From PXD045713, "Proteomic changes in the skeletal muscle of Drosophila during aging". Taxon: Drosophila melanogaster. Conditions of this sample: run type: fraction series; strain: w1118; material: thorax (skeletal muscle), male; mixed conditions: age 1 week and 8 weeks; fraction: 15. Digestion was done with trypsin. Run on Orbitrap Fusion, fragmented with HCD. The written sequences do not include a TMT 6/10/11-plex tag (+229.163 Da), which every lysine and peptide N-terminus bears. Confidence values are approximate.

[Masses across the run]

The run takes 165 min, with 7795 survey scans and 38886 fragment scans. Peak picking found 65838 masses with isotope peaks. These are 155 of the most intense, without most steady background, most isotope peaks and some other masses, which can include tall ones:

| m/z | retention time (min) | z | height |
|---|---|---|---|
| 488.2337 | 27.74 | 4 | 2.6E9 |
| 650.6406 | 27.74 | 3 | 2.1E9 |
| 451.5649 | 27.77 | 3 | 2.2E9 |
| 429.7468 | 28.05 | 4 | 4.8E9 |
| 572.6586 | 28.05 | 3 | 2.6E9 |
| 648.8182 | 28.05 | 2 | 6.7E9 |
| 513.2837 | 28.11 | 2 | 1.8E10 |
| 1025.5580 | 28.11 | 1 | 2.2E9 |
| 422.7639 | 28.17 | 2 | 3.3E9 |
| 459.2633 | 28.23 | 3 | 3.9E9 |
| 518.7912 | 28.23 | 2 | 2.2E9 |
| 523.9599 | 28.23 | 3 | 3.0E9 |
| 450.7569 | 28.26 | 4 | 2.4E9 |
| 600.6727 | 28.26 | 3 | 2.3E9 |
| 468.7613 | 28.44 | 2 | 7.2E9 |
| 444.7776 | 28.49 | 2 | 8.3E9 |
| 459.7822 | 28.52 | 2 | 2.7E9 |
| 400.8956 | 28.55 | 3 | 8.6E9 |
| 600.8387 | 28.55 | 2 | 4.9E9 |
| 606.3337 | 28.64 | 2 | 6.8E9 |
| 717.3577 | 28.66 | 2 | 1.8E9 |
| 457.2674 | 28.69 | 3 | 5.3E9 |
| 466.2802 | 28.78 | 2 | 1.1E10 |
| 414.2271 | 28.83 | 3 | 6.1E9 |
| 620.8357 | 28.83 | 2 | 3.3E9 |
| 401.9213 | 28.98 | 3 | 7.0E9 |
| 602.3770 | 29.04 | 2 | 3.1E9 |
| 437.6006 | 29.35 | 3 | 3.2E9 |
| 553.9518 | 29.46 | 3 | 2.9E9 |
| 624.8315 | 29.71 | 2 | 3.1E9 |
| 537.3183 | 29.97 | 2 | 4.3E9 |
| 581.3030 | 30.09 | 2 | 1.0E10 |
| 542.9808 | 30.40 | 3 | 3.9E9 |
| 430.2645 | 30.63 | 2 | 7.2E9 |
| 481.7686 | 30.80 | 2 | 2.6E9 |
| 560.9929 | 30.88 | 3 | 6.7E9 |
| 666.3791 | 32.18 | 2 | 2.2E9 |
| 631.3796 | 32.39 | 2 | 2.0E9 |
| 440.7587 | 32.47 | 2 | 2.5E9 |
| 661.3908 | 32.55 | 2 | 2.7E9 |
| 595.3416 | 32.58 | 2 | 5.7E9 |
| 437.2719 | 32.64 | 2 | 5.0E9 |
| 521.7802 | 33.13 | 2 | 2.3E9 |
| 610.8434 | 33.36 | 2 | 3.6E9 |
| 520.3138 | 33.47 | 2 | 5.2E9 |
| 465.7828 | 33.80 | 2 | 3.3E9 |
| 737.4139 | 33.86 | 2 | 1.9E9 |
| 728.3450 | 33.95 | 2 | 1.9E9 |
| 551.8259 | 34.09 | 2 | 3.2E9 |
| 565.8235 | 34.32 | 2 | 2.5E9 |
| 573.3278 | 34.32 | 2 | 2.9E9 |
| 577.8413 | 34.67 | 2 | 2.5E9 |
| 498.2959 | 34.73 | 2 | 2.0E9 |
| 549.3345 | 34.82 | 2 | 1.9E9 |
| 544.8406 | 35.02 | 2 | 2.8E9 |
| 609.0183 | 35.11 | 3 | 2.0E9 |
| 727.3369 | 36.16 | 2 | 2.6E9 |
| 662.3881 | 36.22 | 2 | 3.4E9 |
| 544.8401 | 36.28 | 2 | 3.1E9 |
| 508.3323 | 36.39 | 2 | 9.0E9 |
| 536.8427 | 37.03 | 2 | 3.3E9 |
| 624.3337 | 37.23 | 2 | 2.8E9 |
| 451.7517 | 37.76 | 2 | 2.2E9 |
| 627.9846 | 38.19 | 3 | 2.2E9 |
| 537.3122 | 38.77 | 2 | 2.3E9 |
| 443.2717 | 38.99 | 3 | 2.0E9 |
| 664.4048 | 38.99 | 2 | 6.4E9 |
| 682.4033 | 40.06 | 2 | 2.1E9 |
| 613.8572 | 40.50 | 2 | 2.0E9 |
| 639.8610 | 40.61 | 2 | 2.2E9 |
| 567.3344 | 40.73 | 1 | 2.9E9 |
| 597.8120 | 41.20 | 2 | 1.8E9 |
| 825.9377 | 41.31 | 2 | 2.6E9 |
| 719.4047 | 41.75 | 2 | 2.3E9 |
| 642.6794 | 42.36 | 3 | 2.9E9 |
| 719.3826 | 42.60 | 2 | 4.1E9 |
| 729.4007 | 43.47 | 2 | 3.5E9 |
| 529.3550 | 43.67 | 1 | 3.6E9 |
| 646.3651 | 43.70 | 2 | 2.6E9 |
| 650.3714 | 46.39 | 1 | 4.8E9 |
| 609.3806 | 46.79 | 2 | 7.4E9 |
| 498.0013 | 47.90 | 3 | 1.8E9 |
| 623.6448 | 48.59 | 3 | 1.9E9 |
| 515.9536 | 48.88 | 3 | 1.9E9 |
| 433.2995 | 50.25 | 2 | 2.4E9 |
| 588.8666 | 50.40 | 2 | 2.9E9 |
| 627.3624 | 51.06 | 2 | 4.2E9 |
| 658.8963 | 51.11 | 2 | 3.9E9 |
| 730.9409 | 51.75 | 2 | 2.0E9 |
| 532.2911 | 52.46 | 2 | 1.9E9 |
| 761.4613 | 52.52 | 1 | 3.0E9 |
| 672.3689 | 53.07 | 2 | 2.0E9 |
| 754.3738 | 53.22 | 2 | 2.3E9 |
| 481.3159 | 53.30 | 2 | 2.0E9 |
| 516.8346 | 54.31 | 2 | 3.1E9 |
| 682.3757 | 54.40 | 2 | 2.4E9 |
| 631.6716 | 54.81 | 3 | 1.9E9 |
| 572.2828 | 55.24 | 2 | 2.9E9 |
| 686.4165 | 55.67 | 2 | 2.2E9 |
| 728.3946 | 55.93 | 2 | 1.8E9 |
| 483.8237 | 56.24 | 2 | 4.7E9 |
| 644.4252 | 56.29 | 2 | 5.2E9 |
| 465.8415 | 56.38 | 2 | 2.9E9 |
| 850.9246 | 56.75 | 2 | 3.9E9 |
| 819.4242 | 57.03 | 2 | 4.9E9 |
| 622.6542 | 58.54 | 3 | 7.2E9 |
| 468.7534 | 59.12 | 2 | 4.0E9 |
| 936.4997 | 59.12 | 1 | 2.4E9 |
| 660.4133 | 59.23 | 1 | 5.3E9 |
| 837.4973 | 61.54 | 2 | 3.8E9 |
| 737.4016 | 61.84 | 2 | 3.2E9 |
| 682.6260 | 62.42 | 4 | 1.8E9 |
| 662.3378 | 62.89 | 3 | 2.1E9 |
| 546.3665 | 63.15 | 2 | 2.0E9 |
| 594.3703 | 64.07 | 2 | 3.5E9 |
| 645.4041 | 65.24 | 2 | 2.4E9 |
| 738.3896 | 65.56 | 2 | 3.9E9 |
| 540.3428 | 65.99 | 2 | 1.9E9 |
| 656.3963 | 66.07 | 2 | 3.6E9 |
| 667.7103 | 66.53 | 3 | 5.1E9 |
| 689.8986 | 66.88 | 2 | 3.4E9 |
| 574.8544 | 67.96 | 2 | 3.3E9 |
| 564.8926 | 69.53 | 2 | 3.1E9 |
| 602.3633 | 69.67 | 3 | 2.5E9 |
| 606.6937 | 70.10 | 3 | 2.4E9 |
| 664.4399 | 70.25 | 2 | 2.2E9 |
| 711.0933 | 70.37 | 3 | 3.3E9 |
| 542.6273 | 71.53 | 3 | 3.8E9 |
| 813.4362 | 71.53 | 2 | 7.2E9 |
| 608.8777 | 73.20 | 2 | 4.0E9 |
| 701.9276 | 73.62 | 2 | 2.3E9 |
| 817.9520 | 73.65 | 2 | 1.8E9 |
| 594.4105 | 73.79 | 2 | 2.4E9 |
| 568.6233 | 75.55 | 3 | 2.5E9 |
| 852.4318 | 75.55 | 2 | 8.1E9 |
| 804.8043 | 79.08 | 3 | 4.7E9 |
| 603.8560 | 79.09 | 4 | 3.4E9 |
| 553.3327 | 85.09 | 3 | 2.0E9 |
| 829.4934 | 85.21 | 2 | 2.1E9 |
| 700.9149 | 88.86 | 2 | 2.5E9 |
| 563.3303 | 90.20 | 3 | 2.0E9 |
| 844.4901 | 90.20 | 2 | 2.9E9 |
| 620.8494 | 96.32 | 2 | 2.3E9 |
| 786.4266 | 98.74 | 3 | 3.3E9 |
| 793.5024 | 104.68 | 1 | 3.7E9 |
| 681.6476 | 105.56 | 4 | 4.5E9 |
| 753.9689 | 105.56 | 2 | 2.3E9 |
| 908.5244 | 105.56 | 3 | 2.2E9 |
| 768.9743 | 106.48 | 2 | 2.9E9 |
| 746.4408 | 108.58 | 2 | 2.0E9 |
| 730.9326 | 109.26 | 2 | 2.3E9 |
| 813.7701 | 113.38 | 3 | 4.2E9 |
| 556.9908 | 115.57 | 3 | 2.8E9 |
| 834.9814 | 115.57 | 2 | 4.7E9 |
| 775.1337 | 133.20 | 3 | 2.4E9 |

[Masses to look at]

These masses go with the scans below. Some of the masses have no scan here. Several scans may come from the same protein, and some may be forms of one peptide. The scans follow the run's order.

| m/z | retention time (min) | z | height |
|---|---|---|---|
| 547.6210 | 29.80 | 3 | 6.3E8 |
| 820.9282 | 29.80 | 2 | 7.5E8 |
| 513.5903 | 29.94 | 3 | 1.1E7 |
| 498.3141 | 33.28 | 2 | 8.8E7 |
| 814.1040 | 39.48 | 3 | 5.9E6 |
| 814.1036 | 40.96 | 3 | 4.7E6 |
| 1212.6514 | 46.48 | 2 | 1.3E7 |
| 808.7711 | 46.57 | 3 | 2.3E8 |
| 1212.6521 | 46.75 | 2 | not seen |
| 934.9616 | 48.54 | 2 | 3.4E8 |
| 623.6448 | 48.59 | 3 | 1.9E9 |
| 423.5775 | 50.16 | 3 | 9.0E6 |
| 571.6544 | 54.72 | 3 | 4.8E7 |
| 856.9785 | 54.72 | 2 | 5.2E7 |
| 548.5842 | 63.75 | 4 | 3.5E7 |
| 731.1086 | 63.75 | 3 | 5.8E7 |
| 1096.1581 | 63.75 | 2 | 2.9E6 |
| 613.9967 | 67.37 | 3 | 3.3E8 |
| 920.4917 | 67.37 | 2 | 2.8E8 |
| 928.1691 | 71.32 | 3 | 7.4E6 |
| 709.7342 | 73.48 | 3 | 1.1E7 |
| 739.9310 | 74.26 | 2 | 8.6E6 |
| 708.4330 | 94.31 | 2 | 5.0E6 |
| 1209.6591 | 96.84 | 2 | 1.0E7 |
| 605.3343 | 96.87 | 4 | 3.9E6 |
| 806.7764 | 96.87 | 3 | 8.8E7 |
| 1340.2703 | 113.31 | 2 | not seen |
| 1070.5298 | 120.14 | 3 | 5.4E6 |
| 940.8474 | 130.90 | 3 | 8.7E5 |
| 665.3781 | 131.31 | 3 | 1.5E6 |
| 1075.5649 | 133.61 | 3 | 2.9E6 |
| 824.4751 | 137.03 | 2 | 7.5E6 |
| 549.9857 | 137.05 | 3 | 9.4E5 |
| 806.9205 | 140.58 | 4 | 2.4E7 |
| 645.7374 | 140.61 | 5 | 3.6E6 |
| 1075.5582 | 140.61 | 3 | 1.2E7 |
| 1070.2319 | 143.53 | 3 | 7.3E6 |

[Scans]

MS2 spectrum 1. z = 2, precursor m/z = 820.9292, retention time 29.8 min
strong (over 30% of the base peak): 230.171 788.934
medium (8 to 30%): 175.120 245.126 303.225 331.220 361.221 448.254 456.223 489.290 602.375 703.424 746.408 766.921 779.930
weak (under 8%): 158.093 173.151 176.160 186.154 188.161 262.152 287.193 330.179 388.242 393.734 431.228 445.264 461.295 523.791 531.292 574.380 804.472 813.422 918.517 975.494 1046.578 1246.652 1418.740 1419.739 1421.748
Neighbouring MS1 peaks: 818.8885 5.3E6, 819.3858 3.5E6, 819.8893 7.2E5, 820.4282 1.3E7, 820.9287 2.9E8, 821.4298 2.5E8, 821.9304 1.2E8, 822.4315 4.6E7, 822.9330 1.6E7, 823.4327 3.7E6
Putative peptide: TGTLTTNQM[+15.9949]SVSR, 0.99
From: Calcium-transporting ATPase sarcoplasmic/endoplasmic reticulum type (SERCA, P22700)
Peak assignments:
788.934: parent-CH4SO++
230.171: cleaved tag
175.120: y1
489.290: b3
331.220: b1
602.375: b4
245.126: y2-NH3
303.225: a1
703.424: b5
448.254: y4
361.221: y3
388.242: b2
461.295: a3
262.152: y2
158.093: y1-NH3
918.517: b7
1246.652: y12-CH4SO
574.380: a4
804.472: b6
975.494: y9-CH4SO
531.292: y5-CH4SO
431.228: y4-NH3
1046.578: b8

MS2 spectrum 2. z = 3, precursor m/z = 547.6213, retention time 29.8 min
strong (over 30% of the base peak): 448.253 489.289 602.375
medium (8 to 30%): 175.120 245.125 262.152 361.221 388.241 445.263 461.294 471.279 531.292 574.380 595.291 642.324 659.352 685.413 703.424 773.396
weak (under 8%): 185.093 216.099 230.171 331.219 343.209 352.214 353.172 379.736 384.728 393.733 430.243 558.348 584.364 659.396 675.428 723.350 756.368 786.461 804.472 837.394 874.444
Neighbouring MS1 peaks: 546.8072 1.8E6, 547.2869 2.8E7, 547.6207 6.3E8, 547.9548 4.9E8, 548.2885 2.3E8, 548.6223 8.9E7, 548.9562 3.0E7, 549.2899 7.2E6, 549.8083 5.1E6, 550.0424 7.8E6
Same neutral mass as scan 1, at another charge and at about the same time. Shared peaks include scan 1's b3, b4, b5, b6, y1, y2, y3 and y4.
Putative peptide: TGTLTTNQM[+15.9949]SVSR, 0.99
From: Calcium-transporting ATPase sarcoplasmic/endoplasmic reticulum type (SERCA, P22700)
Peak assignments:
489.289: b3
602.375: b4
448.253: y4
531.292: y5-CH4SO
262.152: y2
703.424: b5
574.380: a4
685.413: b5-H2O
461.294: a3
471.279: b3-H2O
659.352: y6-CH4SO
773.396: y7-CH4SO
595.291: y5
388.241: b2
175.120: y1
361.221: y3
245.125: y2-NH3
874.444: y8-CH4SO
343.209: y3-H2O
723.350: y6
430.243: y4-H2O
230.171: cleaved tag
331.219: b1
584.364: b4-H2O
786.461: b6-H2O
353.172: y6-H2O++
837.394: y7
804.472: b6
216.099: TN internal
675.428: a5

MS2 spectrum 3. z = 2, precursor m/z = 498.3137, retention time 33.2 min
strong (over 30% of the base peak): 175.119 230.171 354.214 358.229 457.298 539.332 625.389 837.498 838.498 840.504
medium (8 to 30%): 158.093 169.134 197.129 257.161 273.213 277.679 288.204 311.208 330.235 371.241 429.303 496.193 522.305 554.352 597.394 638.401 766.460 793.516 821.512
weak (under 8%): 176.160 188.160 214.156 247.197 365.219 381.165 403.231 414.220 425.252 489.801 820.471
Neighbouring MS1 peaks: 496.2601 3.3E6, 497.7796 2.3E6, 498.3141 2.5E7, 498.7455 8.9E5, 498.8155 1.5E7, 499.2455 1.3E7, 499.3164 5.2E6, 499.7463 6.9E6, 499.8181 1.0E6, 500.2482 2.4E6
Putative peptide: QVPAPVR, 0.99
From: aldehyde dehydrogenase (NAD(+)) (Aldh7A1, Q8SXQ1)
Peak assignments:
625.389: b4
457.298: b2
358.229: b1
175.119: y1
539.332: y5
354.214: y3-NH3
230.171: cleaved tag
638.401: y6
330.235: a1
522.305: y5-NH3
429.303: a2
597.394: a4
169.134: VP-CO internal
197.129: VP internal
793.516: a6
371.241: y3
158.093: y1-NH3
821.512: b6
554.352: b3
257.161: y2-NH3
489.801: parent-NH3++
365.219: VPAP internal
425.252: y4-NH3

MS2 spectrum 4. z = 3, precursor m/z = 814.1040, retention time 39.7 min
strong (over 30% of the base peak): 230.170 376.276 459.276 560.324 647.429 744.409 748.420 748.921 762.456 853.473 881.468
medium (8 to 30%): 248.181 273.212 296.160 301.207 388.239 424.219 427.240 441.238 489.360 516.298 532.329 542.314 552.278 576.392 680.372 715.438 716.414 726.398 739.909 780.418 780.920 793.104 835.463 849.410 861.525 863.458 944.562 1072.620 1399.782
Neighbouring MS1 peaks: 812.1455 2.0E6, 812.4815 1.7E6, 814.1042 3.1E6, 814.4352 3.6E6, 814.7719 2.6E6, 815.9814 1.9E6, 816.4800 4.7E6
Putative peptide: ASATPSHPPTQQM[+15.9949]VDASIK, 0.99
From: Histone H1 (His1, P02255)
Peak assignments:
560.324: b4
748.921: y12-CH4SO++ isotope
744.409: b6
748.420: y12-CH4SO++
881.468: b7
853.473: a7
230.170: cleaved tag
376.276: y1
647.429: y4
762.456: y5
459.276: b3
576.392: y3
780.920: y12++ isotope
944.562: y7-CH4SO
861.525: y6
716.414: a6
726.398: b6-H2O
780.418: y12++
489.360: y2
388.239: b2
424.219: PPTQ internal
301.207: b1
863.458: b7-H2O
532.329: a4
552.278: PPTQQ internal
1072.620: y8-CH4SO
296.160: PPT internal
542.314: b4-H2O
273.212: a1
441.238: b7++

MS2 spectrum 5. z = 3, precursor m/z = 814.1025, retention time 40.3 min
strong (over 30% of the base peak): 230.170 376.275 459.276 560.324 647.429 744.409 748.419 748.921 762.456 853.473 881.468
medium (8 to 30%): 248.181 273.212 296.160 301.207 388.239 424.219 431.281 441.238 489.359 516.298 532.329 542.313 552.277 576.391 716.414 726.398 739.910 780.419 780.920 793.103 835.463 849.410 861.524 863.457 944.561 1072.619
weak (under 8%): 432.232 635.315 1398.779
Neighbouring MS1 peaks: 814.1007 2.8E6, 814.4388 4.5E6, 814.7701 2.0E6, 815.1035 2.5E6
Same precursor as scan 4. Shared peaks include scan 4's b7++, y1, y2, y3, y4, y5, y6 and y12++.
Putative peptide: ASATPSHPPTQQM[+15.9949]VDASIK, 0.99
From: Histone H1 (His1, P02255)
Peak assignments:
560.324: b4
748.921: y12-CH4SO++ isotope
744.409: b6
881.468: b7
853.473: a7
748.419: y12-CH4SO++
230.170: cleaved tag
376.275: y1
647.429: y4
459.276: b3
762.456: y5
576.391: y3
944.561: y7-CH4SO
861.524: y6
726.398: b6-H2O
716.414: a6
489.359: y2
863.457: b7-H2O
301.207: b1
424.219: PPTQ internal
388.239: b2
552.277: PPTQQ internal
532.329: a4
780.419: y12++
542.313: b4-H2O
296.160: PPT internal
431.281: a3
1072.619: y8-CH4SO
441.238: b7++
273.212: a1
1398.779: y11-CH4SO
432.232: b7-H2O++

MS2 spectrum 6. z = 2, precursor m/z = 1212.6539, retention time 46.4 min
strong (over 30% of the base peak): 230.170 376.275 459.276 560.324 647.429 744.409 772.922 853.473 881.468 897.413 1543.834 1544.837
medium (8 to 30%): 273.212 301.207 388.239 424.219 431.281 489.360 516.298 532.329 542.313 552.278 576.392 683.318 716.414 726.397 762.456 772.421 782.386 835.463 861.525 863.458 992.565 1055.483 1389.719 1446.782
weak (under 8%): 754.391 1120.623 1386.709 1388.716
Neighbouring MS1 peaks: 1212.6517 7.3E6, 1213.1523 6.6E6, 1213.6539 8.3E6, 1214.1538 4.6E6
Relative to scan 5, the neutral mass is about 15.99 Da lighter. Recurring here: scan 5's b6, b7, y1, y2, y3, y4, y5 and y6. Shifted by that mass, divided by the ion's charge: that scan's y12++ to 772.421.
Putative peptide: ASATPSHPPTQQMVDASIK, 0.99
From: Histone H1 (His1, P02255)
Peak assignments:
560.324: b4
647.429: y4
459.276: b3
853.473: a7
376.275: y1
881.468: b7
230.170: cleaved tag
1544.837: y12 isotope
744.409: b6
1543.834: y12
772.922: y12++ isotope
388.239: b2
762.456: y5
772.421: y12++
576.392: y3
532.329: a4
431.281: a3
301.207: b1
489.360: y2
716.414: a6
683.318: PPTQQM internal
552.278: PPTQQ internal
863.458: b7-H2O
782.386: b13++
542.313: b4-H2O
992.565: y7
861.525: y6
1446.782: y11
726.397: b6-H2O
424.219: PPTQ internal
273.212: a1
1120.623: y8

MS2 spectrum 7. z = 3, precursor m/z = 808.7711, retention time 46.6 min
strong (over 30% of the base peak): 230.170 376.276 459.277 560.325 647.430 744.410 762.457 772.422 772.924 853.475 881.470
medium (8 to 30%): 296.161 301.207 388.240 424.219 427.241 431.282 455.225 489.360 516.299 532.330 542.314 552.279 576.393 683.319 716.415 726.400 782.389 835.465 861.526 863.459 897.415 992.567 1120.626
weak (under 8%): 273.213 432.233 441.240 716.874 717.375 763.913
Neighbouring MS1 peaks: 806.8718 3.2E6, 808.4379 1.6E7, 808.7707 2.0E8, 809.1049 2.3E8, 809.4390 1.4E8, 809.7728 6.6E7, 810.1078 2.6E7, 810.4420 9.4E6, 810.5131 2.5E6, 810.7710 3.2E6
The same neutral mass as scan 6, in a different charge state and at about the same time. The peaks in common include that scan's y2, y3, y4, y5, y6, y7, y8 and y12++.
Putative peptide: ASATPSHPPTQQMVDASIK, 0.99
From: Histone H1 (His1, P02255)
Peak assignments:
560.325: b4
744.410: b6
772.924: y12++ isotope
647.430: y4
853.475: a7
376.276: y1
772.422: y12++
881.470: b7
762.457: y5
230.170: cleaved tag
459.277: b3
861.526: y6
576.393: y3
726.400: b6-H2O
716.415: a6
992.567: y7
489.360: y2
388.240: b2
424.219: PPTQ internal
552.279: PPTQQ internal
301.207: b1
532.330: a4
542.314: b4-H2O
863.459: b7-H2O
296.161: PPT internal
683.319: PPTQQM internal
431.282: a3
455.225: PTQQ internal
782.389: b13++
1120.626: y8
432.233: b7-H2O++
717.375: b12++ isotope
441.240: b7++
763.913: y12-NH3++
273.213: a1
716.874: b12++

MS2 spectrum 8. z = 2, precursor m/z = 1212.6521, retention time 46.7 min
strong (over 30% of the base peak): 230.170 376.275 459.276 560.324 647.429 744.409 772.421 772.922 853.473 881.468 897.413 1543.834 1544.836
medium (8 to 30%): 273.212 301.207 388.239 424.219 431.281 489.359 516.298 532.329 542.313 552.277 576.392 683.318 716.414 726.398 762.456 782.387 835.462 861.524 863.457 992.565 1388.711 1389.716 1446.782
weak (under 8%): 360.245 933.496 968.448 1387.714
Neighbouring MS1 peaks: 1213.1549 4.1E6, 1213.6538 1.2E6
The same neutral mass as scan 7, in a different charge state and at about the same time. Shared peaks include that scan's y1, y2, y3, y4, y5, y6, y7 and y12++.
Putative peptide: ASATPSHPPTQQMVDASIK, 0.99
From: Histone H1 (His1, P02255)
Peak assignments:
560.324: b4
647.429: y4
853.473: a7
881.468: b7
376.275: y1
230.170: cleaved tag
459.276: b3
1544.836: y12 isotope
1543.834: y12
744.409: b6
772.922: y12++ isotope
772.421: y12++
388.239: b2
532.329: a4
762.456: y5
576.392: y3
863.457: b7-H2O
301.207: b1
861.524: y6
489.359: y2
683.318: PPTQQM internal
552.277: PPTQQ internal
431.281: a3
716.414: a6
542.313: b4-H2O
782.387: b13++
992.565: y7
1446.782: y11
424.219: PPTQ internal
726.398: b6-H2O
273.212: a1
360.245: a2

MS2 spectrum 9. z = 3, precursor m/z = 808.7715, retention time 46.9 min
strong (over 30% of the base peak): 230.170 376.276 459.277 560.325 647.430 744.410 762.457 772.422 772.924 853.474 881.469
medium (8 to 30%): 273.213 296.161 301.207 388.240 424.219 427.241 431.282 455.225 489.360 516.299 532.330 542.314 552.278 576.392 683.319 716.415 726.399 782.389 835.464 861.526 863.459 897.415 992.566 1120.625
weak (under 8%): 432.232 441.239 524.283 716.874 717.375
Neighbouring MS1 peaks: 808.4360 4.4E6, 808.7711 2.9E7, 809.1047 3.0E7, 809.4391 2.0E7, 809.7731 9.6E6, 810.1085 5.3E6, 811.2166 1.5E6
The same neutral mass as scan 6, at another charge and at about the same time. Shared peaks include that scan's y2, y3, y4, y5, y6, y7, y8 and y12++.
Putative peptide: ASATPSHPPTQQMVDASIK, 0.99
From: Histone H1 (His1, P02255)
Peak assignments:
560.325: b4
744.410: b6
772.924: y12++ isotope
647.430: y4
853.474: a7
376.276: y1
881.469: b7
772.422: y12++
762.457: y5
230.170: cleaved tag
459.277: b3
861.526: y6
576.392: y3
726.399: b6-H2O
992.566: y7
716.415: a6
388.240: b2
489.360: y2
424.219: PPTQ internal
552.278: PPTQQ internal
532.330: a4
301.207: b1
863.459: b7-H2O
542.314: b4-H2O
296.161: PPT internal
683.319: PPTQQM internal
1120.625: y8
431.282: a3
455.225: PTQQ internal
782.389: b13++
273.213: a1
717.375: b12++ isotope
432.232: b7-H2O++
441.239: b7++
716.874: b12++

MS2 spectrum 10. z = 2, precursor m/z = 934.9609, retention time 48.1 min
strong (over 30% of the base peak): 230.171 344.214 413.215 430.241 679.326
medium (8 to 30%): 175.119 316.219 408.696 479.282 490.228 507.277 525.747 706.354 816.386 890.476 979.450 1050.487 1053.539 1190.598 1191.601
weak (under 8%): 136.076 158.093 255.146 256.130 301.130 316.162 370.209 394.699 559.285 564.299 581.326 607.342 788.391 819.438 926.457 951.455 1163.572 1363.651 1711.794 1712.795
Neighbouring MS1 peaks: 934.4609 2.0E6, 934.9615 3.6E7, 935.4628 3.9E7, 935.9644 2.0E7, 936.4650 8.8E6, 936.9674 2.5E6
Putative peptide: NYGDHYAIFEPGTR, 0.99
From: Isocitrate dehydrogenase (NAD(+)) 3 non-catalytic subunit gamma, isoform A (Idh3g, Q8MT18)
Peak assignments:
430.241: y4
679.326: b4
230.171: cleaved tag
344.214: b1
413.215: y4-NH3
1191.601: y10 isotope
1190.598: y10
816.386: b5
525.747: b7++
175.119: y1
1050.487: b7
979.450: b6
479.282: a2
890.476: y8
316.219: a1
507.277: b2
706.354: y6
1053.539: y9
788.391: a5
564.299: b3
951.455: a6
819.438: y7
1163.572: b8
256.130: PGT internal
559.285: y5
301.130: HY internal
926.457: parent-NH3++
316.162: y3-NH3
158.093: y1-NH3
136.076: Imm-Y

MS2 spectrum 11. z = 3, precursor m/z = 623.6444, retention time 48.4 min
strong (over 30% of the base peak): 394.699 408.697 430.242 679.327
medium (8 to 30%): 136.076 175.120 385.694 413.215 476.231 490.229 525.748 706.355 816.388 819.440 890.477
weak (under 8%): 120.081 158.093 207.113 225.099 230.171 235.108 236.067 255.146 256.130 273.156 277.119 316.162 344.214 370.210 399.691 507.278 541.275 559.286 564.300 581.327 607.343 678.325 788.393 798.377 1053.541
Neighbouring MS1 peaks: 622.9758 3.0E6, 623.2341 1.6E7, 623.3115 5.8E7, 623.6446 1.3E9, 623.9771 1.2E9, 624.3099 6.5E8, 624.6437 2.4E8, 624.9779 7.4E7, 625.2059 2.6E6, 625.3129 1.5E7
The same neutral mass as scan 10, at another charge and at about the same time. The peaks in common include scan 10's b7++, y1, y4, y5, y6, y7, y8 and y9.
Putative peptide: NYGDHYAIFEPGTR, 0.99
From: Isocitrate dehydrogenase (NAD(+)) 3 non-catalytic subunit gamma, isoform A (Idh3g, Q8MT18)
Peak assignments:
679.327: b4
408.697: b5++
430.242: y4
136.076: Imm-Y
890.477: y8
413.215: y4-NH3
706.355: y6
816.388: b5
819.440: y7
490.229: b6++
525.748: b7++
175.120: y1
1053.541: y9
564.300: b3
344.214: b1
559.286: y5
399.691: b5-H2O++
788.393: a5
507.278: b2
798.377: b5-H2O
230.171: cleaved tag
256.130: PGT internal
235.108: YA internal
316.162: y3-NH3
158.093: y1-NH3
277.119: FE internal
120.081: Imm-F
541.275: y5-H2O
207.113: y4-NH3++

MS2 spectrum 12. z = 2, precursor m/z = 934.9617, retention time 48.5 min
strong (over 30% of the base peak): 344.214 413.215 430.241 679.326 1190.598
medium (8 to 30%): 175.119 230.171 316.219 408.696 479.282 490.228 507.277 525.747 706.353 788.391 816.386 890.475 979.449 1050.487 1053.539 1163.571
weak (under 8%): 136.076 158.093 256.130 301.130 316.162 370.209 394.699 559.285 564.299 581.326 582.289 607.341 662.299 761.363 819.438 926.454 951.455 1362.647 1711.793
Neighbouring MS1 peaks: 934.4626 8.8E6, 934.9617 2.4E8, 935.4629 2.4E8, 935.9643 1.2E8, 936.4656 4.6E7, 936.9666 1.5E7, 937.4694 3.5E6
The same precursor as scan 10 and at about the same time. Shared peaks include scan 10's y1, y4, y5, y6, y7, y8, y9 and y10.
Putative peptide: NYGDHYAIFEPGTR, 0.99
From: Isocitrate dehydrogenase (NAD(+)) 3 non-catalytic subunit gamma, isoform A (Idh3g, Q8MT18)
Peak assignments:
430.241: y4
679.326: b4
1190.598: y10
413.215: y4-NH3
344.214: b1
230.171: cleaved tag
816.386: b5
525.747: b7++
1050.487: b7
979.449: b6
890.475: y8
175.119: y1
1053.539: y9
479.282: a2
706.353: y6
316.219: a1
507.277: b2
788.391: a5
1163.571: b8
951.455: a6
819.438: y7
564.299: b3
559.285: y5
301.130: HY internal
256.130: PGT internal
1362.647: y12
926.454: parent-NH3++
316.162: y3-NH3
662.299: b4-NH3
582.289: b8++
136.076: Imm-Y
158.093: y1-NH3

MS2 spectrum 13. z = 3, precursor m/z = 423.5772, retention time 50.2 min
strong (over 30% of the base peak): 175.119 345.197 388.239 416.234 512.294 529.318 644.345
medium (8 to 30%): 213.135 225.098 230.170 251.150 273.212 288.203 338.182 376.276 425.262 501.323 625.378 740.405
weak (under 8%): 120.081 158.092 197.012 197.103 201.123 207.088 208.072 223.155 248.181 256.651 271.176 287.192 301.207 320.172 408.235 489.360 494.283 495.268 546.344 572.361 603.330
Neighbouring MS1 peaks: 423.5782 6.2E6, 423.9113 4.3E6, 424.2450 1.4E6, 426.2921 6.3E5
Putative peptide: DALDLSHLR, 0.99
From: Uncharacterized protein, isoform A (Dmel\CG9664, Q0E8U2)
Peak assignments:
644.345: b4
416.234: b2
345.197: b1
512.294: y4
175.119: y1
529.318: b3
388.239: a2
225.098: SH internal
288.203: y2
230.170: cleaved tag
425.262: y3
213.135: y3++
625.378: y5
338.182: LSH internal
740.405: y6
501.323: a3
251.150: HL internal
271.176: y2-NH3
408.235: y3-NH3
256.651: y4++
201.123: LS internal
495.268: y4-NH3
223.155: HL-CO internal
494.283: y4-H2O
320.172: LSH-H2O internal
158.092: y1-NH3
197.103: SH-CO internal
207.088: SH-H2O internal

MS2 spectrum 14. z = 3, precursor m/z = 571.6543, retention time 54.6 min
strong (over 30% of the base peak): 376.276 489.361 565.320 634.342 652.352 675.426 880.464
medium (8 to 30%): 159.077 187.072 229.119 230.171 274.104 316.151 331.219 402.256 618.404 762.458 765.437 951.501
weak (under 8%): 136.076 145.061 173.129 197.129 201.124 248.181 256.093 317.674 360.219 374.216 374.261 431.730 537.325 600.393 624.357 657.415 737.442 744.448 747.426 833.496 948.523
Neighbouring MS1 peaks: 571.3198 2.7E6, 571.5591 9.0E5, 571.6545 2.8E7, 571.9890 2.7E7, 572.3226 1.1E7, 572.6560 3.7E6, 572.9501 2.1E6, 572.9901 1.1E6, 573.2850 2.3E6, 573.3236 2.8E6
Putative peptide: TAYSLDASGEIK, 0.99
From: TEP1-F (Tep3, Q9NFV6)
Peak assignments:
376.276: y1
652.352: b4
489.361: y2
880.464: b6
565.320: b3
675.426: y4
634.342: b4-H2O
402.256: b2
762.458: y5
230.171: cleaved tag
618.404: y3
765.437: b5
229.119: LD internal
187.072: DA internal
316.151: SLD internal
951.501: b7
274.104: DAS internal
331.219: b1
159.077: AS internal
537.325: a3
624.357: a4
256.093: DAS-H2O internal
201.124: SL internal
737.442: a5
833.496: y6
747.426: b5-H2O
173.129: SL-CO internal
600.393: y3-H2O
145.061: SG internal
136.076: Imm-Y
948.523: y7
744.448: y5-H2O
374.261: a2
657.415: y4-H2O

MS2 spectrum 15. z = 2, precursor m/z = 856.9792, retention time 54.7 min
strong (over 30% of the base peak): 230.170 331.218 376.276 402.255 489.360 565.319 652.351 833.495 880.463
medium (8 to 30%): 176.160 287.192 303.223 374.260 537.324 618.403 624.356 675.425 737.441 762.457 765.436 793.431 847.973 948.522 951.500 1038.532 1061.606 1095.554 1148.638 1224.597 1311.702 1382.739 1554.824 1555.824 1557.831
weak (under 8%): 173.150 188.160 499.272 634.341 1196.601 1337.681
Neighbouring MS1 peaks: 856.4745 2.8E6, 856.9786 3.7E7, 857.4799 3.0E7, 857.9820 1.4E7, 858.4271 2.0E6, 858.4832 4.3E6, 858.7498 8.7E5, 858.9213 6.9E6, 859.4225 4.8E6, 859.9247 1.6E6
The same neutral mass as scan 14, at another charge and at about the same time. Shared peaks include that scan's b7, y1, y2, y3, y4, y5, y6 and y7.
Putative peptide: TAYSLDASGEIK, 0.99
From: TEP1-F (Tep3, Q9NFV6)
Peak assignments:
230.170: cleaved tag
880.463: b6
376.276: y1
833.495: y6
402.255: b2
331.218: b1
565.319: b3
652.351: b4
489.360: y2
762.457: y5
1224.597: b10
948.522: y7
675.425: y4
1148.638: y9
537.324: a3
303.223: a1
951.500: b7
374.260: a2
765.436: b5
1061.606: y8
847.973: parent-H2O++
1038.532: b8
1311.702: y10
1382.739: y11
618.403: y3
624.356: a4
1095.554: b9
737.441: a5
1196.601: a10
1337.681: b11
634.341: b4-H2O

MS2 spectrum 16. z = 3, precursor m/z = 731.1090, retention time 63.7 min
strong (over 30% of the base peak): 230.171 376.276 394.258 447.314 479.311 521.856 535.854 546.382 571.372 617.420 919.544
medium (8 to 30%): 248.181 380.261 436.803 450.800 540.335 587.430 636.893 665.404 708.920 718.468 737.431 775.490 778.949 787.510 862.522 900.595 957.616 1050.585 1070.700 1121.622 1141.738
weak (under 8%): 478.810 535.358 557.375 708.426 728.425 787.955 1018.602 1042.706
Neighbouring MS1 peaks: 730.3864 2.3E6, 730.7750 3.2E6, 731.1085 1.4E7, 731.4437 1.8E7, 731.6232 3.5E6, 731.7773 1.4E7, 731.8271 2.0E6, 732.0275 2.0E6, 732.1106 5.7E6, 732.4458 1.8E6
Putative peptide: KAEIGIAMGSGTAVAK, 0.99
From: Calcium-transporting ATPase sarcoplasmic/endoplasmic reticulum type (SERCA, P22700)
Peak assignments:
479.311: b5++
571.372: b7++
535.854: b6++
447.314: y2
546.382: y3
394.258: b3++
376.276: y1
617.420: y4
919.544: y8
230.171: cleaved tag
957.616: b5
775.490: y6
665.404: b9++
636.893: b8++
450.800: b4++
787.510: b3
1050.585: y9
862.522: y7
1070.700: b6
718.468: y5
1141.738: b7
1121.622: y10
778.949: b12-H2O++
587.430: b1
708.920: b10++
900.595: b4
737.431: b11++
787.955: b12++
1042.706: a6
728.425: b11-H2O++

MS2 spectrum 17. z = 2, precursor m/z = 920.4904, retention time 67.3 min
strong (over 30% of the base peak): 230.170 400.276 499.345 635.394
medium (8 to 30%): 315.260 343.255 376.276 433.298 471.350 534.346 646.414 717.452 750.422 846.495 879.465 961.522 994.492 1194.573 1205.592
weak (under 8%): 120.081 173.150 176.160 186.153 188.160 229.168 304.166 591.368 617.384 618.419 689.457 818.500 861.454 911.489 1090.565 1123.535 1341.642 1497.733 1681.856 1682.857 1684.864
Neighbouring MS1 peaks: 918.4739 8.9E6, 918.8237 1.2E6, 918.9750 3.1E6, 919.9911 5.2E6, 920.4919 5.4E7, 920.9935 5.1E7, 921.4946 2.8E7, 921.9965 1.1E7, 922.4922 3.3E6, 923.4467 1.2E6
Putative peptide: IGVFAEDEDTTGK, 0.99
From: Calcium-transporting ATPase sarcoplasmic/endoplasmic reticulum type (SERCA, P22700)
Peak assignments:
230.170: cleaved tag
400.276: b2
635.394: y4
499.345: b3
315.260: a1
343.255: b1
433.298: y2
471.350: a3
646.414: b4
879.465: y6
961.522: b7
534.346: y3
376.276: y1
717.452: b5
1205.592: b9
750.422: y5
994.492: y7
846.495: b6
1194.573: y9
618.419: a4
1341.642: y10
1123.535: y8
1497.733: y12
861.454: y6-H2O
1090.565: b8
911.489: parent-H2O++
818.500: a6
689.457: a5
120.081: Imm-F
304.166: GVF internal
617.384: y4-H2O

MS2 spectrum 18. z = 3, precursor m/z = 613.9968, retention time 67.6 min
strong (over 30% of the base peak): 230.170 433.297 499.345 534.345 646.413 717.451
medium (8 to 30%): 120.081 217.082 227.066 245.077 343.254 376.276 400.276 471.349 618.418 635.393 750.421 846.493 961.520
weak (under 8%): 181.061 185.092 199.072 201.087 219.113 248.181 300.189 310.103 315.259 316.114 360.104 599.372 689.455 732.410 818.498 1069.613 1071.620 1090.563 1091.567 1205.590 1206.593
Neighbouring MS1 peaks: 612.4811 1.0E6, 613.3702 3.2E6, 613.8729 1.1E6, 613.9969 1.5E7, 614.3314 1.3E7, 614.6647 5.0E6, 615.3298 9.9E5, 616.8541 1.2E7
The same neutral mass as scan 17, in a different charge state and at about the same time. The peaks in common include that scan's b7, b8, b9, y1, y2, y3, y4 and y5.
Putative peptide: IGVFAEDEDTTGK, 0.99
From: Calcium-transporting ATPase sarcoplasmic/endoplasmic reticulum type (SERCA, P22700)
Peak assignments:
433.297: y2
646.413: b4
499.345: b3
534.345: y3
230.170: cleaved tag
717.451: b5
376.276: y1
961.520: b7
635.393: y4
400.276: b2
245.077: ED internal
846.493: b6
471.349: a3
120.081: Imm-F
750.421: y5
217.082: DT internal
343.254: b1
227.066: ED-H2O internal
618.418: a4
201.087: AE internal
315.259: a1
1206.593: b9 isotope
199.072: DT-H2O internal
732.410: y5-H2O
316.114: AED internal
1205.590: b9
818.498: a6
689.455: a5
360.104: DED internal
1091.567: b8 isotope
1090.563: b8
219.113: FA internal

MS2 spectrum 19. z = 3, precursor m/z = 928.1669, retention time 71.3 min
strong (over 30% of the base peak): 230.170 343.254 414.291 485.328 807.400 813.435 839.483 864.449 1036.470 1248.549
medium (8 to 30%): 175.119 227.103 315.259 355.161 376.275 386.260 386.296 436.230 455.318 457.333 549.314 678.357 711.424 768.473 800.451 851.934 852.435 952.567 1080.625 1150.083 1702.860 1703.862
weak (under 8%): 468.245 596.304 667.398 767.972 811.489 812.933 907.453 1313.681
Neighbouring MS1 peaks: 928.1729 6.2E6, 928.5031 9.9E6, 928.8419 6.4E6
Putative peptide: LAAPEQLQPKPDNDEELGFGR, 0.99
From: Branched-chain-amino-acid aminotransferase (Bcat, Q9VYD5)
Peak assignments:
230.170: cleaved tag
485.328: b3
414.291: b2
343.254: b1
1248.549: y11
807.400: y7
1036.470: y9
839.483: b6
852.435: y13++ isotope
315.259: a1
711.424: b5
355.161: PEQ internal
549.314: y5
1703.862: y13 isotope
952.567: b7
851.934: y13++
1702.860: y13
1080.625: b8
457.333: a3
678.357: y6
768.473: b10++ isotope
175.119: y1
227.103: PE internal
455.318: PK internal
436.230: y4
386.296: a2
468.245: PEQL internal
767.972: b10++
667.398: PKPD internal
907.453: y14-NH3++
596.304: PEQLQ internal
811.489: a6

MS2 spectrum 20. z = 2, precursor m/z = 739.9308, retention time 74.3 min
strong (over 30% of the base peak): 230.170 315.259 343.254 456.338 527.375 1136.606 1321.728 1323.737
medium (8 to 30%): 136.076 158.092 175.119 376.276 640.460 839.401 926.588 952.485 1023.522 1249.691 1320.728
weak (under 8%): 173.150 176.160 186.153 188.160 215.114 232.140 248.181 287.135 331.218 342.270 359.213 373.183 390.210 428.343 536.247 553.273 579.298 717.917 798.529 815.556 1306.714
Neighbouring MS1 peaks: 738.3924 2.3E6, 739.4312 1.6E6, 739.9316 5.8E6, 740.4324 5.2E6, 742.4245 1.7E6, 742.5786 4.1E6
Putative peptide: ILALTGQYGTGR, 0.99
From: Calcium-transporting ATPase sarcoplasmic/endoplasmic reticulum type (SERCA, P22700)
Peak assignments:
230.170: cleaved tag
343.254: b1
1136.606: y11
527.375: b3
315.259: a1
456.338: b2
1023.522: y10
640.460: b4
839.401: y8
175.119: y1
952.485: y9
926.588: b7
136.076: Imm-Y
158.092: y1-NH3
798.529: b6
553.273: y5
215.114: y2-NH3
536.247: y5-NH3
390.210: y4
373.183: y4-NH3
428.343: a2
287.135: TGQ internal
232.140: y2

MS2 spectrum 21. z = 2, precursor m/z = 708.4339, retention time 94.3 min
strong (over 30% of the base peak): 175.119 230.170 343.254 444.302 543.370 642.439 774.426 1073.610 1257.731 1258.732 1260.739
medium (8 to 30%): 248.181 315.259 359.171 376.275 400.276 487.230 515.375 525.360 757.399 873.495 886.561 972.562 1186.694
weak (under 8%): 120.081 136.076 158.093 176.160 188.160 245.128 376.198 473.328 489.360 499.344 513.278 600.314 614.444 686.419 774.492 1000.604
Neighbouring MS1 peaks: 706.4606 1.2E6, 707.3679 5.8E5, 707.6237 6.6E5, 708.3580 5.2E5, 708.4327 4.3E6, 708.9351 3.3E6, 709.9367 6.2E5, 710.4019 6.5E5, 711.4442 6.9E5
Putative peptide: LTVVPFNQLR, 0.99
From: Ribosomal L1 domain-containing protein CG13096 (CG13096, Q9VLK2)
Peak assignments:
230.170: cleaved tag
642.439: b4
543.370: b3
1073.610: y9
774.426: y6
343.254: b1
444.302: b2
175.119: y1
315.259: a1
873.495: y7
757.399: y6-NH3
972.562: y8
359.171: PFN internal
487.230: PFNQ internal
515.375: a3
886.561: b6
525.360: b3-H2O
1000.604: b7
614.444: a4
600.314: PFNQL internal
120.081: Imm-F
513.278: y4-NH3
158.093: y1-NH3
245.128: PF internal

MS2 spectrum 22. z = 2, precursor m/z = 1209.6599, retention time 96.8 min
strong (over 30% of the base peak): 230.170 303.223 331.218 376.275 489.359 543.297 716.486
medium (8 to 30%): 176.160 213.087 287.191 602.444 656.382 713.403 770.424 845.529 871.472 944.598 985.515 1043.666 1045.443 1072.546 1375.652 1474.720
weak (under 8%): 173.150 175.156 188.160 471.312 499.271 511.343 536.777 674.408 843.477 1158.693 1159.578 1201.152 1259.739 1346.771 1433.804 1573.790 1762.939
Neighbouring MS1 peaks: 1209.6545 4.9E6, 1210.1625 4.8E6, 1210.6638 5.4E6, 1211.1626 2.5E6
Putative peptide: TPDIGGTNSSTDVVENILK, 0.99
From: Isocitrate dehydrogenase (NAD(+)) 3 non-catalytic subunit gamma, isoform A (Idh3g, Q8MT18)
Peak assignments:
230.170: cleaved tag
543.297: b3
376.275: y1
331.218: b1
489.359: y2
303.223: a1
716.486: y4
1375.652: b12
845.529: y5
656.382: b4
944.598: y6
602.444: y3
1043.666: y7
713.403: b5
985.515: b8
213.087: PD internal
770.424: b6
871.472: b7
1474.720: b13
1072.546: b9
1158.693: y8
1201.152: parent-NH3++
1346.771: y10
1433.804: y11
1259.739: y9
1159.578: b10
1762.939: y15
1573.790: b14
843.477: a7

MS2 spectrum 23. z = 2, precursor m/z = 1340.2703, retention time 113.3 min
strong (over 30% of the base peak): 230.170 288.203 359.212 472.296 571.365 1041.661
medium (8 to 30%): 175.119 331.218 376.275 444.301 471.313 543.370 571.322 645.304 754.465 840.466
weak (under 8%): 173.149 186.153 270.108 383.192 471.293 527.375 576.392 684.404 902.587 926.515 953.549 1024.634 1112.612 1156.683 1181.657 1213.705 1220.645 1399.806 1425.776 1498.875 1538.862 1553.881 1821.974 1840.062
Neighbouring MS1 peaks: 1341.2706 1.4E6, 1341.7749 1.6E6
Putative peptide: EIVPGDLVEVSVGDKIPADIR, 0.99
From: Calcium-transporting ATPase sarcoplasmic/endoplasmic reticulum type (SERCA, P22700)
Peak assignments:
472.296: b2
288.203: y2
359.212: b1
571.365: b3
230.170: cleaved tag
1041.661: y7
444.301: a2
840.466: b6
331.218: a1
543.370: a3
175.119: y1
571.322: y5
270.108: PGD internal
1213.705: y9
1399.806: y11
684.404: y6
953.549: b7
1498.875: y12
383.192: PGDL internal
1181.657: b9
1840.062: y15
1156.683: y8
1024.634: y7-NH3

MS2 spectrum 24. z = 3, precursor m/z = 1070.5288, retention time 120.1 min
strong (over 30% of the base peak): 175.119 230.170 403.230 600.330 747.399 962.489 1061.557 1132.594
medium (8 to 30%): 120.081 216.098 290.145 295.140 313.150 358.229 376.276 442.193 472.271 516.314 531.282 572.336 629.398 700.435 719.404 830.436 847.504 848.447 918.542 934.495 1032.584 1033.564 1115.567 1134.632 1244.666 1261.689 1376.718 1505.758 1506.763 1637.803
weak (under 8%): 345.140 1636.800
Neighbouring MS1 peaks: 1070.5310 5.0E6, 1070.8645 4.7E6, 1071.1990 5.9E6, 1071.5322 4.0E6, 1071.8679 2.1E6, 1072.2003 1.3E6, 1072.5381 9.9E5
Putative peptide: QNQFTNVAPSQEMEDQTNAFALILDR, 0.99
From: RE31380p (CG9380, Q6NP37)
Peak assignments:
962.489: b6
1132.594: b8
1061.557: b7
175.119: y1
600.330: b3
230.170: cleaved tag
403.230: y3
747.399: b4
516.314: y4
848.447: b5
442.193: PSQE internal
1032.584: y9
700.435: y6
847.504: y7
1261.689: y11
1033.564: a7
472.271: b2
358.229: b1
629.398: y5
1376.718: y12
295.140: PSQ-H2O internal
918.542: y8
313.150: PSQ internal
120.081: Imm-F
290.145: y2
216.098: TN internal
1506.763: y13 isotope
934.495: a6
1505.758: y13
572.336: a3
719.404: a4
1244.666: y11-NH3
1115.567: b8-NH3
1637.803: y14 isotope
830.436: b5-H2O
1636.800: y14
345.140: SQE internal

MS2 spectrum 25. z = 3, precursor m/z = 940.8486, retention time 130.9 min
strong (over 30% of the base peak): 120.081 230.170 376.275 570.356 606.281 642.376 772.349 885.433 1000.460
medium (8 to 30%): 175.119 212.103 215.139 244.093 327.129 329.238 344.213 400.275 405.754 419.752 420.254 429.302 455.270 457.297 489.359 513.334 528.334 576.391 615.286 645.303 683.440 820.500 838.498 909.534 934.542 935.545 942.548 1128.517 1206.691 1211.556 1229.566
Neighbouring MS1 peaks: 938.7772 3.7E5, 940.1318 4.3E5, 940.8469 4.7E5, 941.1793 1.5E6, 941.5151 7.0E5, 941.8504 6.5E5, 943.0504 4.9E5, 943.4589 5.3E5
Putative peptide: NIANPVAM[+15.9949]ISASIDMLNHLGHK, 0.55; NIANPVAMISASIDM[+15.9949]LNHLGHK, 0.45
From: Isocitrate dehydrogenase (NAD(+)) 3 non-catalytic subunit gamma, isoform A (Idh3g, Q8MT18)
Peak assignments (best match):
230.170: cleaved tag
376.275: y1
642.376: b4
570.356: y3
528.334: b3
683.440: y4
344.213: b1
909.534: b7
513.334: y2
457.297: b2
838.498: b6
429.302: a2
212.103: NP internal
935.545: y6 isotope
934.542: y6
820.500: y5

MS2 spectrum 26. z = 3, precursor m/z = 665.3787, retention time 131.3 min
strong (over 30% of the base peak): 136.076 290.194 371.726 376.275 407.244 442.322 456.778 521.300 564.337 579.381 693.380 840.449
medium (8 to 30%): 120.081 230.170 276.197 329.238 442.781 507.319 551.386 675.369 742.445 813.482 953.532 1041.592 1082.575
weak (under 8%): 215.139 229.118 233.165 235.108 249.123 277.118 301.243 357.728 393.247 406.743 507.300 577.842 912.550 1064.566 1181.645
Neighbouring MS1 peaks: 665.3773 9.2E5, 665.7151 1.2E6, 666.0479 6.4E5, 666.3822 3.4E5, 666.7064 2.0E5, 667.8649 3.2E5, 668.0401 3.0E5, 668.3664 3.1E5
Putative peptide: VLHYAVELFEGMK, 0.99
From: Branched-chain-amino-acid aminotransferase (Bcat, Q9VYD5)
Peak assignments:
407.244: b5++
579.381: b3
371.726: b4++
564.337: y3
290.194: b3++
521.300: b7++
693.380: y4
376.275: y1
840.449: y5
136.076: Imm-Y
442.322: b2
456.778: b6++
230.170: cleaved tag
813.482: b5
742.445: b4
953.532: y6
120.081: Imm-F
329.238: b1
507.319: y2
1082.575: y7
1041.592: b7
551.386: a3
675.369: y4-H2O
912.550: b6
229.118: VE internal
577.842: b8++
235.108: YA internal
301.243: a1
277.118: FE internal
249.123: FE-CO internal
1064.566: y7-H2O
1181.645: y8

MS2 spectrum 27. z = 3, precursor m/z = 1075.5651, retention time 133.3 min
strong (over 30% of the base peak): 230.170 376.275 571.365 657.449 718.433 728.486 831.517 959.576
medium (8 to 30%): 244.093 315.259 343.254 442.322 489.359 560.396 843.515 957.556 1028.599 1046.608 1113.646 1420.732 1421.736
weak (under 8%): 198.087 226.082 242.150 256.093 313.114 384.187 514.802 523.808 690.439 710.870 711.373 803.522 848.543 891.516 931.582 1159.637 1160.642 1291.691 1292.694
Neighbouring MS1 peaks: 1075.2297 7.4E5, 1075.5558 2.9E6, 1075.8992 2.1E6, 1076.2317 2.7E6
Putative peptide: IVEFLQSMNEISAM[+15.9949]TGDGVNDAPALK, 0.90
From: Calcium-transporting ATPase sarcoplasmic/endoplasmic reticulum type (SERCA, P22700)
Peak assignments:
657.449: y4
718.433: b4
230.170: cleaved tag
831.517: b5
728.486: y5
376.275: y1
571.365: b3
959.576: b6
489.359: y2
343.254: b1
1046.608: b7
957.556: y7
442.322: b2
315.259: a1
1113.646: y9
1421.736: b10 isotope
1028.599: b7-H2O
244.093: NE internal
1420.732: b10
560.396: y3
843.515: y6
690.439: a4
1292.694: b9 isotope
1291.691: b9
1160.642: b8-H2O isotope
1159.637: b8-H2O
803.522: a5
931.582: a6
226.082: NE-H2O internal
242.150: LQ internal

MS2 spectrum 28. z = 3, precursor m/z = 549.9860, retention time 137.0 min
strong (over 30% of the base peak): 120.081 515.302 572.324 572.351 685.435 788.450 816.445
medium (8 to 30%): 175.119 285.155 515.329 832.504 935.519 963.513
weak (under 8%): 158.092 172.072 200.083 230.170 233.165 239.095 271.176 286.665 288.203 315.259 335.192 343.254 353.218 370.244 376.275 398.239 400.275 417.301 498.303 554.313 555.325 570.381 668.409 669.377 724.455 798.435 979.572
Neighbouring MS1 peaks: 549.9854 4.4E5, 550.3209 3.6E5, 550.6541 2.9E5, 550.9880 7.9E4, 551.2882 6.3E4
Putative peptide: IGDGPFFIGNLLR, 0.99
From: E3 ubiquitin-protein ligase Ubr3 (Ubr3, Q9W3M3)
Peak assignments:
572.324: b4
572.351: y5
816.445: b6
120.081: Imm-F
685.435: y6
515.302: b3
788.450: a6
832.504: y7
175.119: y1
963.513: b7
285.155: IGN internal
935.519: a7
515.329: y4
979.572: y8
230.170: cleaved tag
271.176: y2-NH3
555.325: y5-NH3
343.254: b1
669.377: b5
172.072: GN internal
288.203: y2
400.275: b2
315.259: a1
554.313: b4-H2O
398.239: IGNL internal
158.092: y1-NH3
668.409: y6-NH3
798.435: b6-H2O
498.303: y4-NH3

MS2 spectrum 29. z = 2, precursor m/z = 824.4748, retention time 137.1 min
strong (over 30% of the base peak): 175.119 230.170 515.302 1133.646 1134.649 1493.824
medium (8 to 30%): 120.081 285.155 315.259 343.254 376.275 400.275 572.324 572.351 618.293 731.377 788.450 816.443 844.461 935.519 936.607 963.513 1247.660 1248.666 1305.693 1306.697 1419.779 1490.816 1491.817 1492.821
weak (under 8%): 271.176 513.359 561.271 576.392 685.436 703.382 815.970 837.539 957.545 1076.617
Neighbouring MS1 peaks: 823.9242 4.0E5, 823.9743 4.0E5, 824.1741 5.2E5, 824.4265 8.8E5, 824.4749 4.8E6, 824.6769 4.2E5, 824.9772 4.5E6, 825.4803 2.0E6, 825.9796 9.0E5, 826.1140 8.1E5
Same neutral mass as scan 28, at another charge and at about the same time. Recurring here: that scan's b2, b3, b4, b6, b7, y1, y5 and y6.
Putative peptide: IGDGPFFIGNLLR, 0.99
From: E3 ubiquitin-protein ligase Ubr3 (Ubr3, Q9W3M3)
Peak assignments:
230.170: cleaved tag
1134.649: y10 isotope
515.302: b3
1133.646: y10
175.119: y1
315.259: a1
816.443: b6
1306.697: y12 isotope
963.513: b7
343.254: b1
572.324: b4
120.081: Imm-F
1305.693: y12
400.275: b2
1248.666: y11
572.351: y5
285.155: IGN internal
1247.660: b10
935.519: a7
788.450: a6
685.436: y6
271.176: y2-NH3

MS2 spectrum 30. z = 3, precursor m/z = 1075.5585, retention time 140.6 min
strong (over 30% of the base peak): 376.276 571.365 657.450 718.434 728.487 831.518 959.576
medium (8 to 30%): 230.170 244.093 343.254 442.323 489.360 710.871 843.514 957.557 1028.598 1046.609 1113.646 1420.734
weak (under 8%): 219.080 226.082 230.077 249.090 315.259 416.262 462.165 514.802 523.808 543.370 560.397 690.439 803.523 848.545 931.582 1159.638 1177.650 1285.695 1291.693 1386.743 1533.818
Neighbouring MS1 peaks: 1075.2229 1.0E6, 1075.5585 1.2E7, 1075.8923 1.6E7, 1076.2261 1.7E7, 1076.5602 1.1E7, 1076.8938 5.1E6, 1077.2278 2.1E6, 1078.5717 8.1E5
Same precursor as scan 27, but 7 min later. The peaks in common include scan 27's y1, y2, y3, y4, y5, y6, y7 and y9.
Putative peptide: IVEFLQSMNEISAM[+15.9949]TGDGVNDAPALK, 0.99
From: Calcium-transporting ATPase sarcoplasmic/endoplasmic reticulum type (SERCA, P22700)
Peak assignments:
657.450: y4
718.434: b4
831.518: b5
728.487: y5
376.276: y1
959.576: b6
571.365: b3
230.170: cleaved tag
957.557: y7
489.360: y2
1046.609: b7
343.254: b1
442.323: b2
1420.734: b10
843.514: y6
1028.598: b7-H2O
1113.646: y9
244.093: NE internal
1159.638: b8-H2O
1291.693: b9
560.397: y3
315.259: a1
690.439: a4
1285.695: y11
1177.650: b8
803.523: a5
931.582: a6
226.082: NE-H2O internal
1533.818: b11
219.080: SM internal
462.165: SMNE internal
249.090: M[+15.9949]T internal
543.370: a3
230.077: ND internal
1386.743: y12

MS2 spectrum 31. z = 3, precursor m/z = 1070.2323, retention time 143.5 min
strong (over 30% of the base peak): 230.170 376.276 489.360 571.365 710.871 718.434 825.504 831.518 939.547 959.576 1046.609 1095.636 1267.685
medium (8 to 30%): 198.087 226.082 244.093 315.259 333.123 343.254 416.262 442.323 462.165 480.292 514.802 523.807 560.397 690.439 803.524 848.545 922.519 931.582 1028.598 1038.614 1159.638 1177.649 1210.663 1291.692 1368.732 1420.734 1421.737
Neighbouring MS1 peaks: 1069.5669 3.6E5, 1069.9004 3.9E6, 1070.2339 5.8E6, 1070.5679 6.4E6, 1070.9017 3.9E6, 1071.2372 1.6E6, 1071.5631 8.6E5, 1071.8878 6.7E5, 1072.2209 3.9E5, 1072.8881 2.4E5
Relative to scan 30, this peptide measures about 15.98 Da lighter. Shared peaks include scan 30's b6, b7, b8, b9, b10, y1, y2 and y3.
Putative peptide: IVEFLQSMNEISAMTGDGVNDAPALK, 0.99
From: Calcium-transporting ATPase sarcoplasmic/endoplasmic reticulum type (SERCA, P22700)
Peak assignments:
718.434: b4
939.547: y7-H2O
831.518: b5
376.276: y1
959.576: b6
571.365: b3
489.360: y2
1046.609: b7
230.170: cleaved tag
1095.636: y9-H2O
825.504: y6-H2O
1267.685: y11-H2O
244.093: NE internal
343.254: b1
1028.598: b7-H2O
442.323: b2
1421.737: b10 isotope
1420.734: b10
1368.732: y12-H2O
1159.638: b8-H2O
1177.649: b8
462.165: SMNE internal
560.397: y3
226.082: NE-H2O internal
1210.663: y10-H2O
1291.692: b9
1038.614: y8-H2O
690.439: a4
315.259: a1
333.123: SMN internal
931.582: a6
803.524: a5

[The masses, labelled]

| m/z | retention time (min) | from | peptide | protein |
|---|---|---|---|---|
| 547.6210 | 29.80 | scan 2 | TGTLTTNQM[+15.9949]SVSR | SERCA |
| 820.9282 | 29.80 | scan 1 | TGTLTTNQM[+15.9949]SVSR | SERCA |
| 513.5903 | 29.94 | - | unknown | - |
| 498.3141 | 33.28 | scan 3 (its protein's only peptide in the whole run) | QVPAPVR | Aldh7A1 (rests on one peptide) |
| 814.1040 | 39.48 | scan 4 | ASATPSHPPTQQM[+15.9949]VDASIK | His1 |
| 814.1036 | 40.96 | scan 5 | ASATPSHPPTQQM[+15.9949]VDASIK | His1 |
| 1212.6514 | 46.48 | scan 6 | ASATPSHPPTQQMVDASIK | His1 |
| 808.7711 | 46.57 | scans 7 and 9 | ASATPSHPPTQQMVDASIK | His1 |
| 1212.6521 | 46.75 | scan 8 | ASATPSHPPTQQMVDASIK | His1 |
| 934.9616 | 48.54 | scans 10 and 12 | NYGDHYAIFEPGTR | Idh3g |
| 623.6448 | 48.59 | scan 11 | NYGDHYAIFEPGTR | Idh3g |
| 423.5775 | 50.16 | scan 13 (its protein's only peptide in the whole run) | DALDLSHLR | Uncharacterized protein, isoform A (Q0E8U2) (rests on one peptide) |
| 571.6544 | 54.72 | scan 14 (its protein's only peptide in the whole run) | TAYSLDASGEIK | Tep3 (rests on one peptide) |
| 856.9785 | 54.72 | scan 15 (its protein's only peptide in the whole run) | TAYSLDASGEIK | Tep3 (rests on one peptide) |
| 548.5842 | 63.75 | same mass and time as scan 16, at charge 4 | KAEIGIAMGSGTAVAK | SERCA |
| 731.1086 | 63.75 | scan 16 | KAEIGIAMGSGTAVAK | SERCA |
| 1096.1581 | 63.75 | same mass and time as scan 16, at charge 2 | KAEIGIAMGSGTAVAK | SERCA |
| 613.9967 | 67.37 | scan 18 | IGVFAEDEDTTGK | SERCA |
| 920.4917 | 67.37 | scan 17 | IGVFAEDEDTTGK | SERCA |
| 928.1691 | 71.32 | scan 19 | LAAPEQLQPKPDNDEELGFGR | Bcat |
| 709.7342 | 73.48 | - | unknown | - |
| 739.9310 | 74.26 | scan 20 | ILALTGQYGTGR | SERCA |
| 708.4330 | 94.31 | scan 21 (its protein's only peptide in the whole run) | LTVVPFNQLR | CG13096 (rests on one peptide) |
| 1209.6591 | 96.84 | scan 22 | TPDIGGTNSSTDVVENILK | Idh3g |
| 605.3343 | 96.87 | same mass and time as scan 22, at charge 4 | TPDIGGTNSSTDVVENILK | Idh3g |
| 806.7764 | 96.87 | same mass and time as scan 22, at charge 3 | TPDIGGTNSSTDVVENILK | Idh3g |
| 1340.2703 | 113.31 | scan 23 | EIVPGDLVEVSVGDKIPADIR | SERCA |
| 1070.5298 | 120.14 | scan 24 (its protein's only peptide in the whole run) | QNQFTNVAPSQEMEDQTNAFALILDR | RE31380p (Q6NP37) (rests on one peptide) |
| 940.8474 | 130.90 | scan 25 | NIANPVAM[+15.9949]ISASIDMLNHLGHK (site uncertain) | Idh3g |
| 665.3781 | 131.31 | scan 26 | VLHYAVELFEGMK | Bcat |
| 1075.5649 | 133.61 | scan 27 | IVEFLQSMNEISAM[+15.9949]TGDGVNDAPALK | SERCA |
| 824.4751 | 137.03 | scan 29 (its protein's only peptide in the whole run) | IGDGPFFIGNLLR | Ubr3 (rests on one peptide) |
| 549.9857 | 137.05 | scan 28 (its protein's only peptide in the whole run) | IGDGPFFIGNLLR | Ubr3 (rests on one peptide) |
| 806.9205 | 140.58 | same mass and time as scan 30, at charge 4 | IVEFLQSMNEISAM[+15.9949]TGDGVNDAPALK | SERCA |
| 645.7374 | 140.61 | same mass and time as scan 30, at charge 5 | IVEFLQSMNEISAM[+15.9949]TGDGVNDAPALK | SERCA |
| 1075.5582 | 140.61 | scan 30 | IVEFLQSMNEISAM[+15.9949]TGDGVNDAPALK | SERCA |
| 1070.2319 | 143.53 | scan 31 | IVEFLQSMNEISAMTGDGVNDAPALK | SERCA |

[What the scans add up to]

- Scans 1, 2, 16, 17, 18, 20, 23, 27, 30 and 31: 6 peptides of Calcium-transporting ATPase sarcoplasmic/endoplasmic reticulum type (SERCA, P22700). These scans cover residues 144-164, 353-365, 545-556, 639-651 and 687-728 of its 1020 residues.
- Scans 10, 11, 12, 22 and 25: 3 peptides of Isocitrate dehydrogenase (NAD(+)) 3 non-catalytic subunit gamma, isoform A (Idh3g, Q8MT18). These scans cover residues 301-314, 324-345 and 366-384 of its 402 residues.
- Scans 19 and 26: 2 peptides of Branched-chain-amino-acid aminotransferase (Bcat, Q9VYD5). These scans cover residues 87-107 and 144-156 of its 443 residues.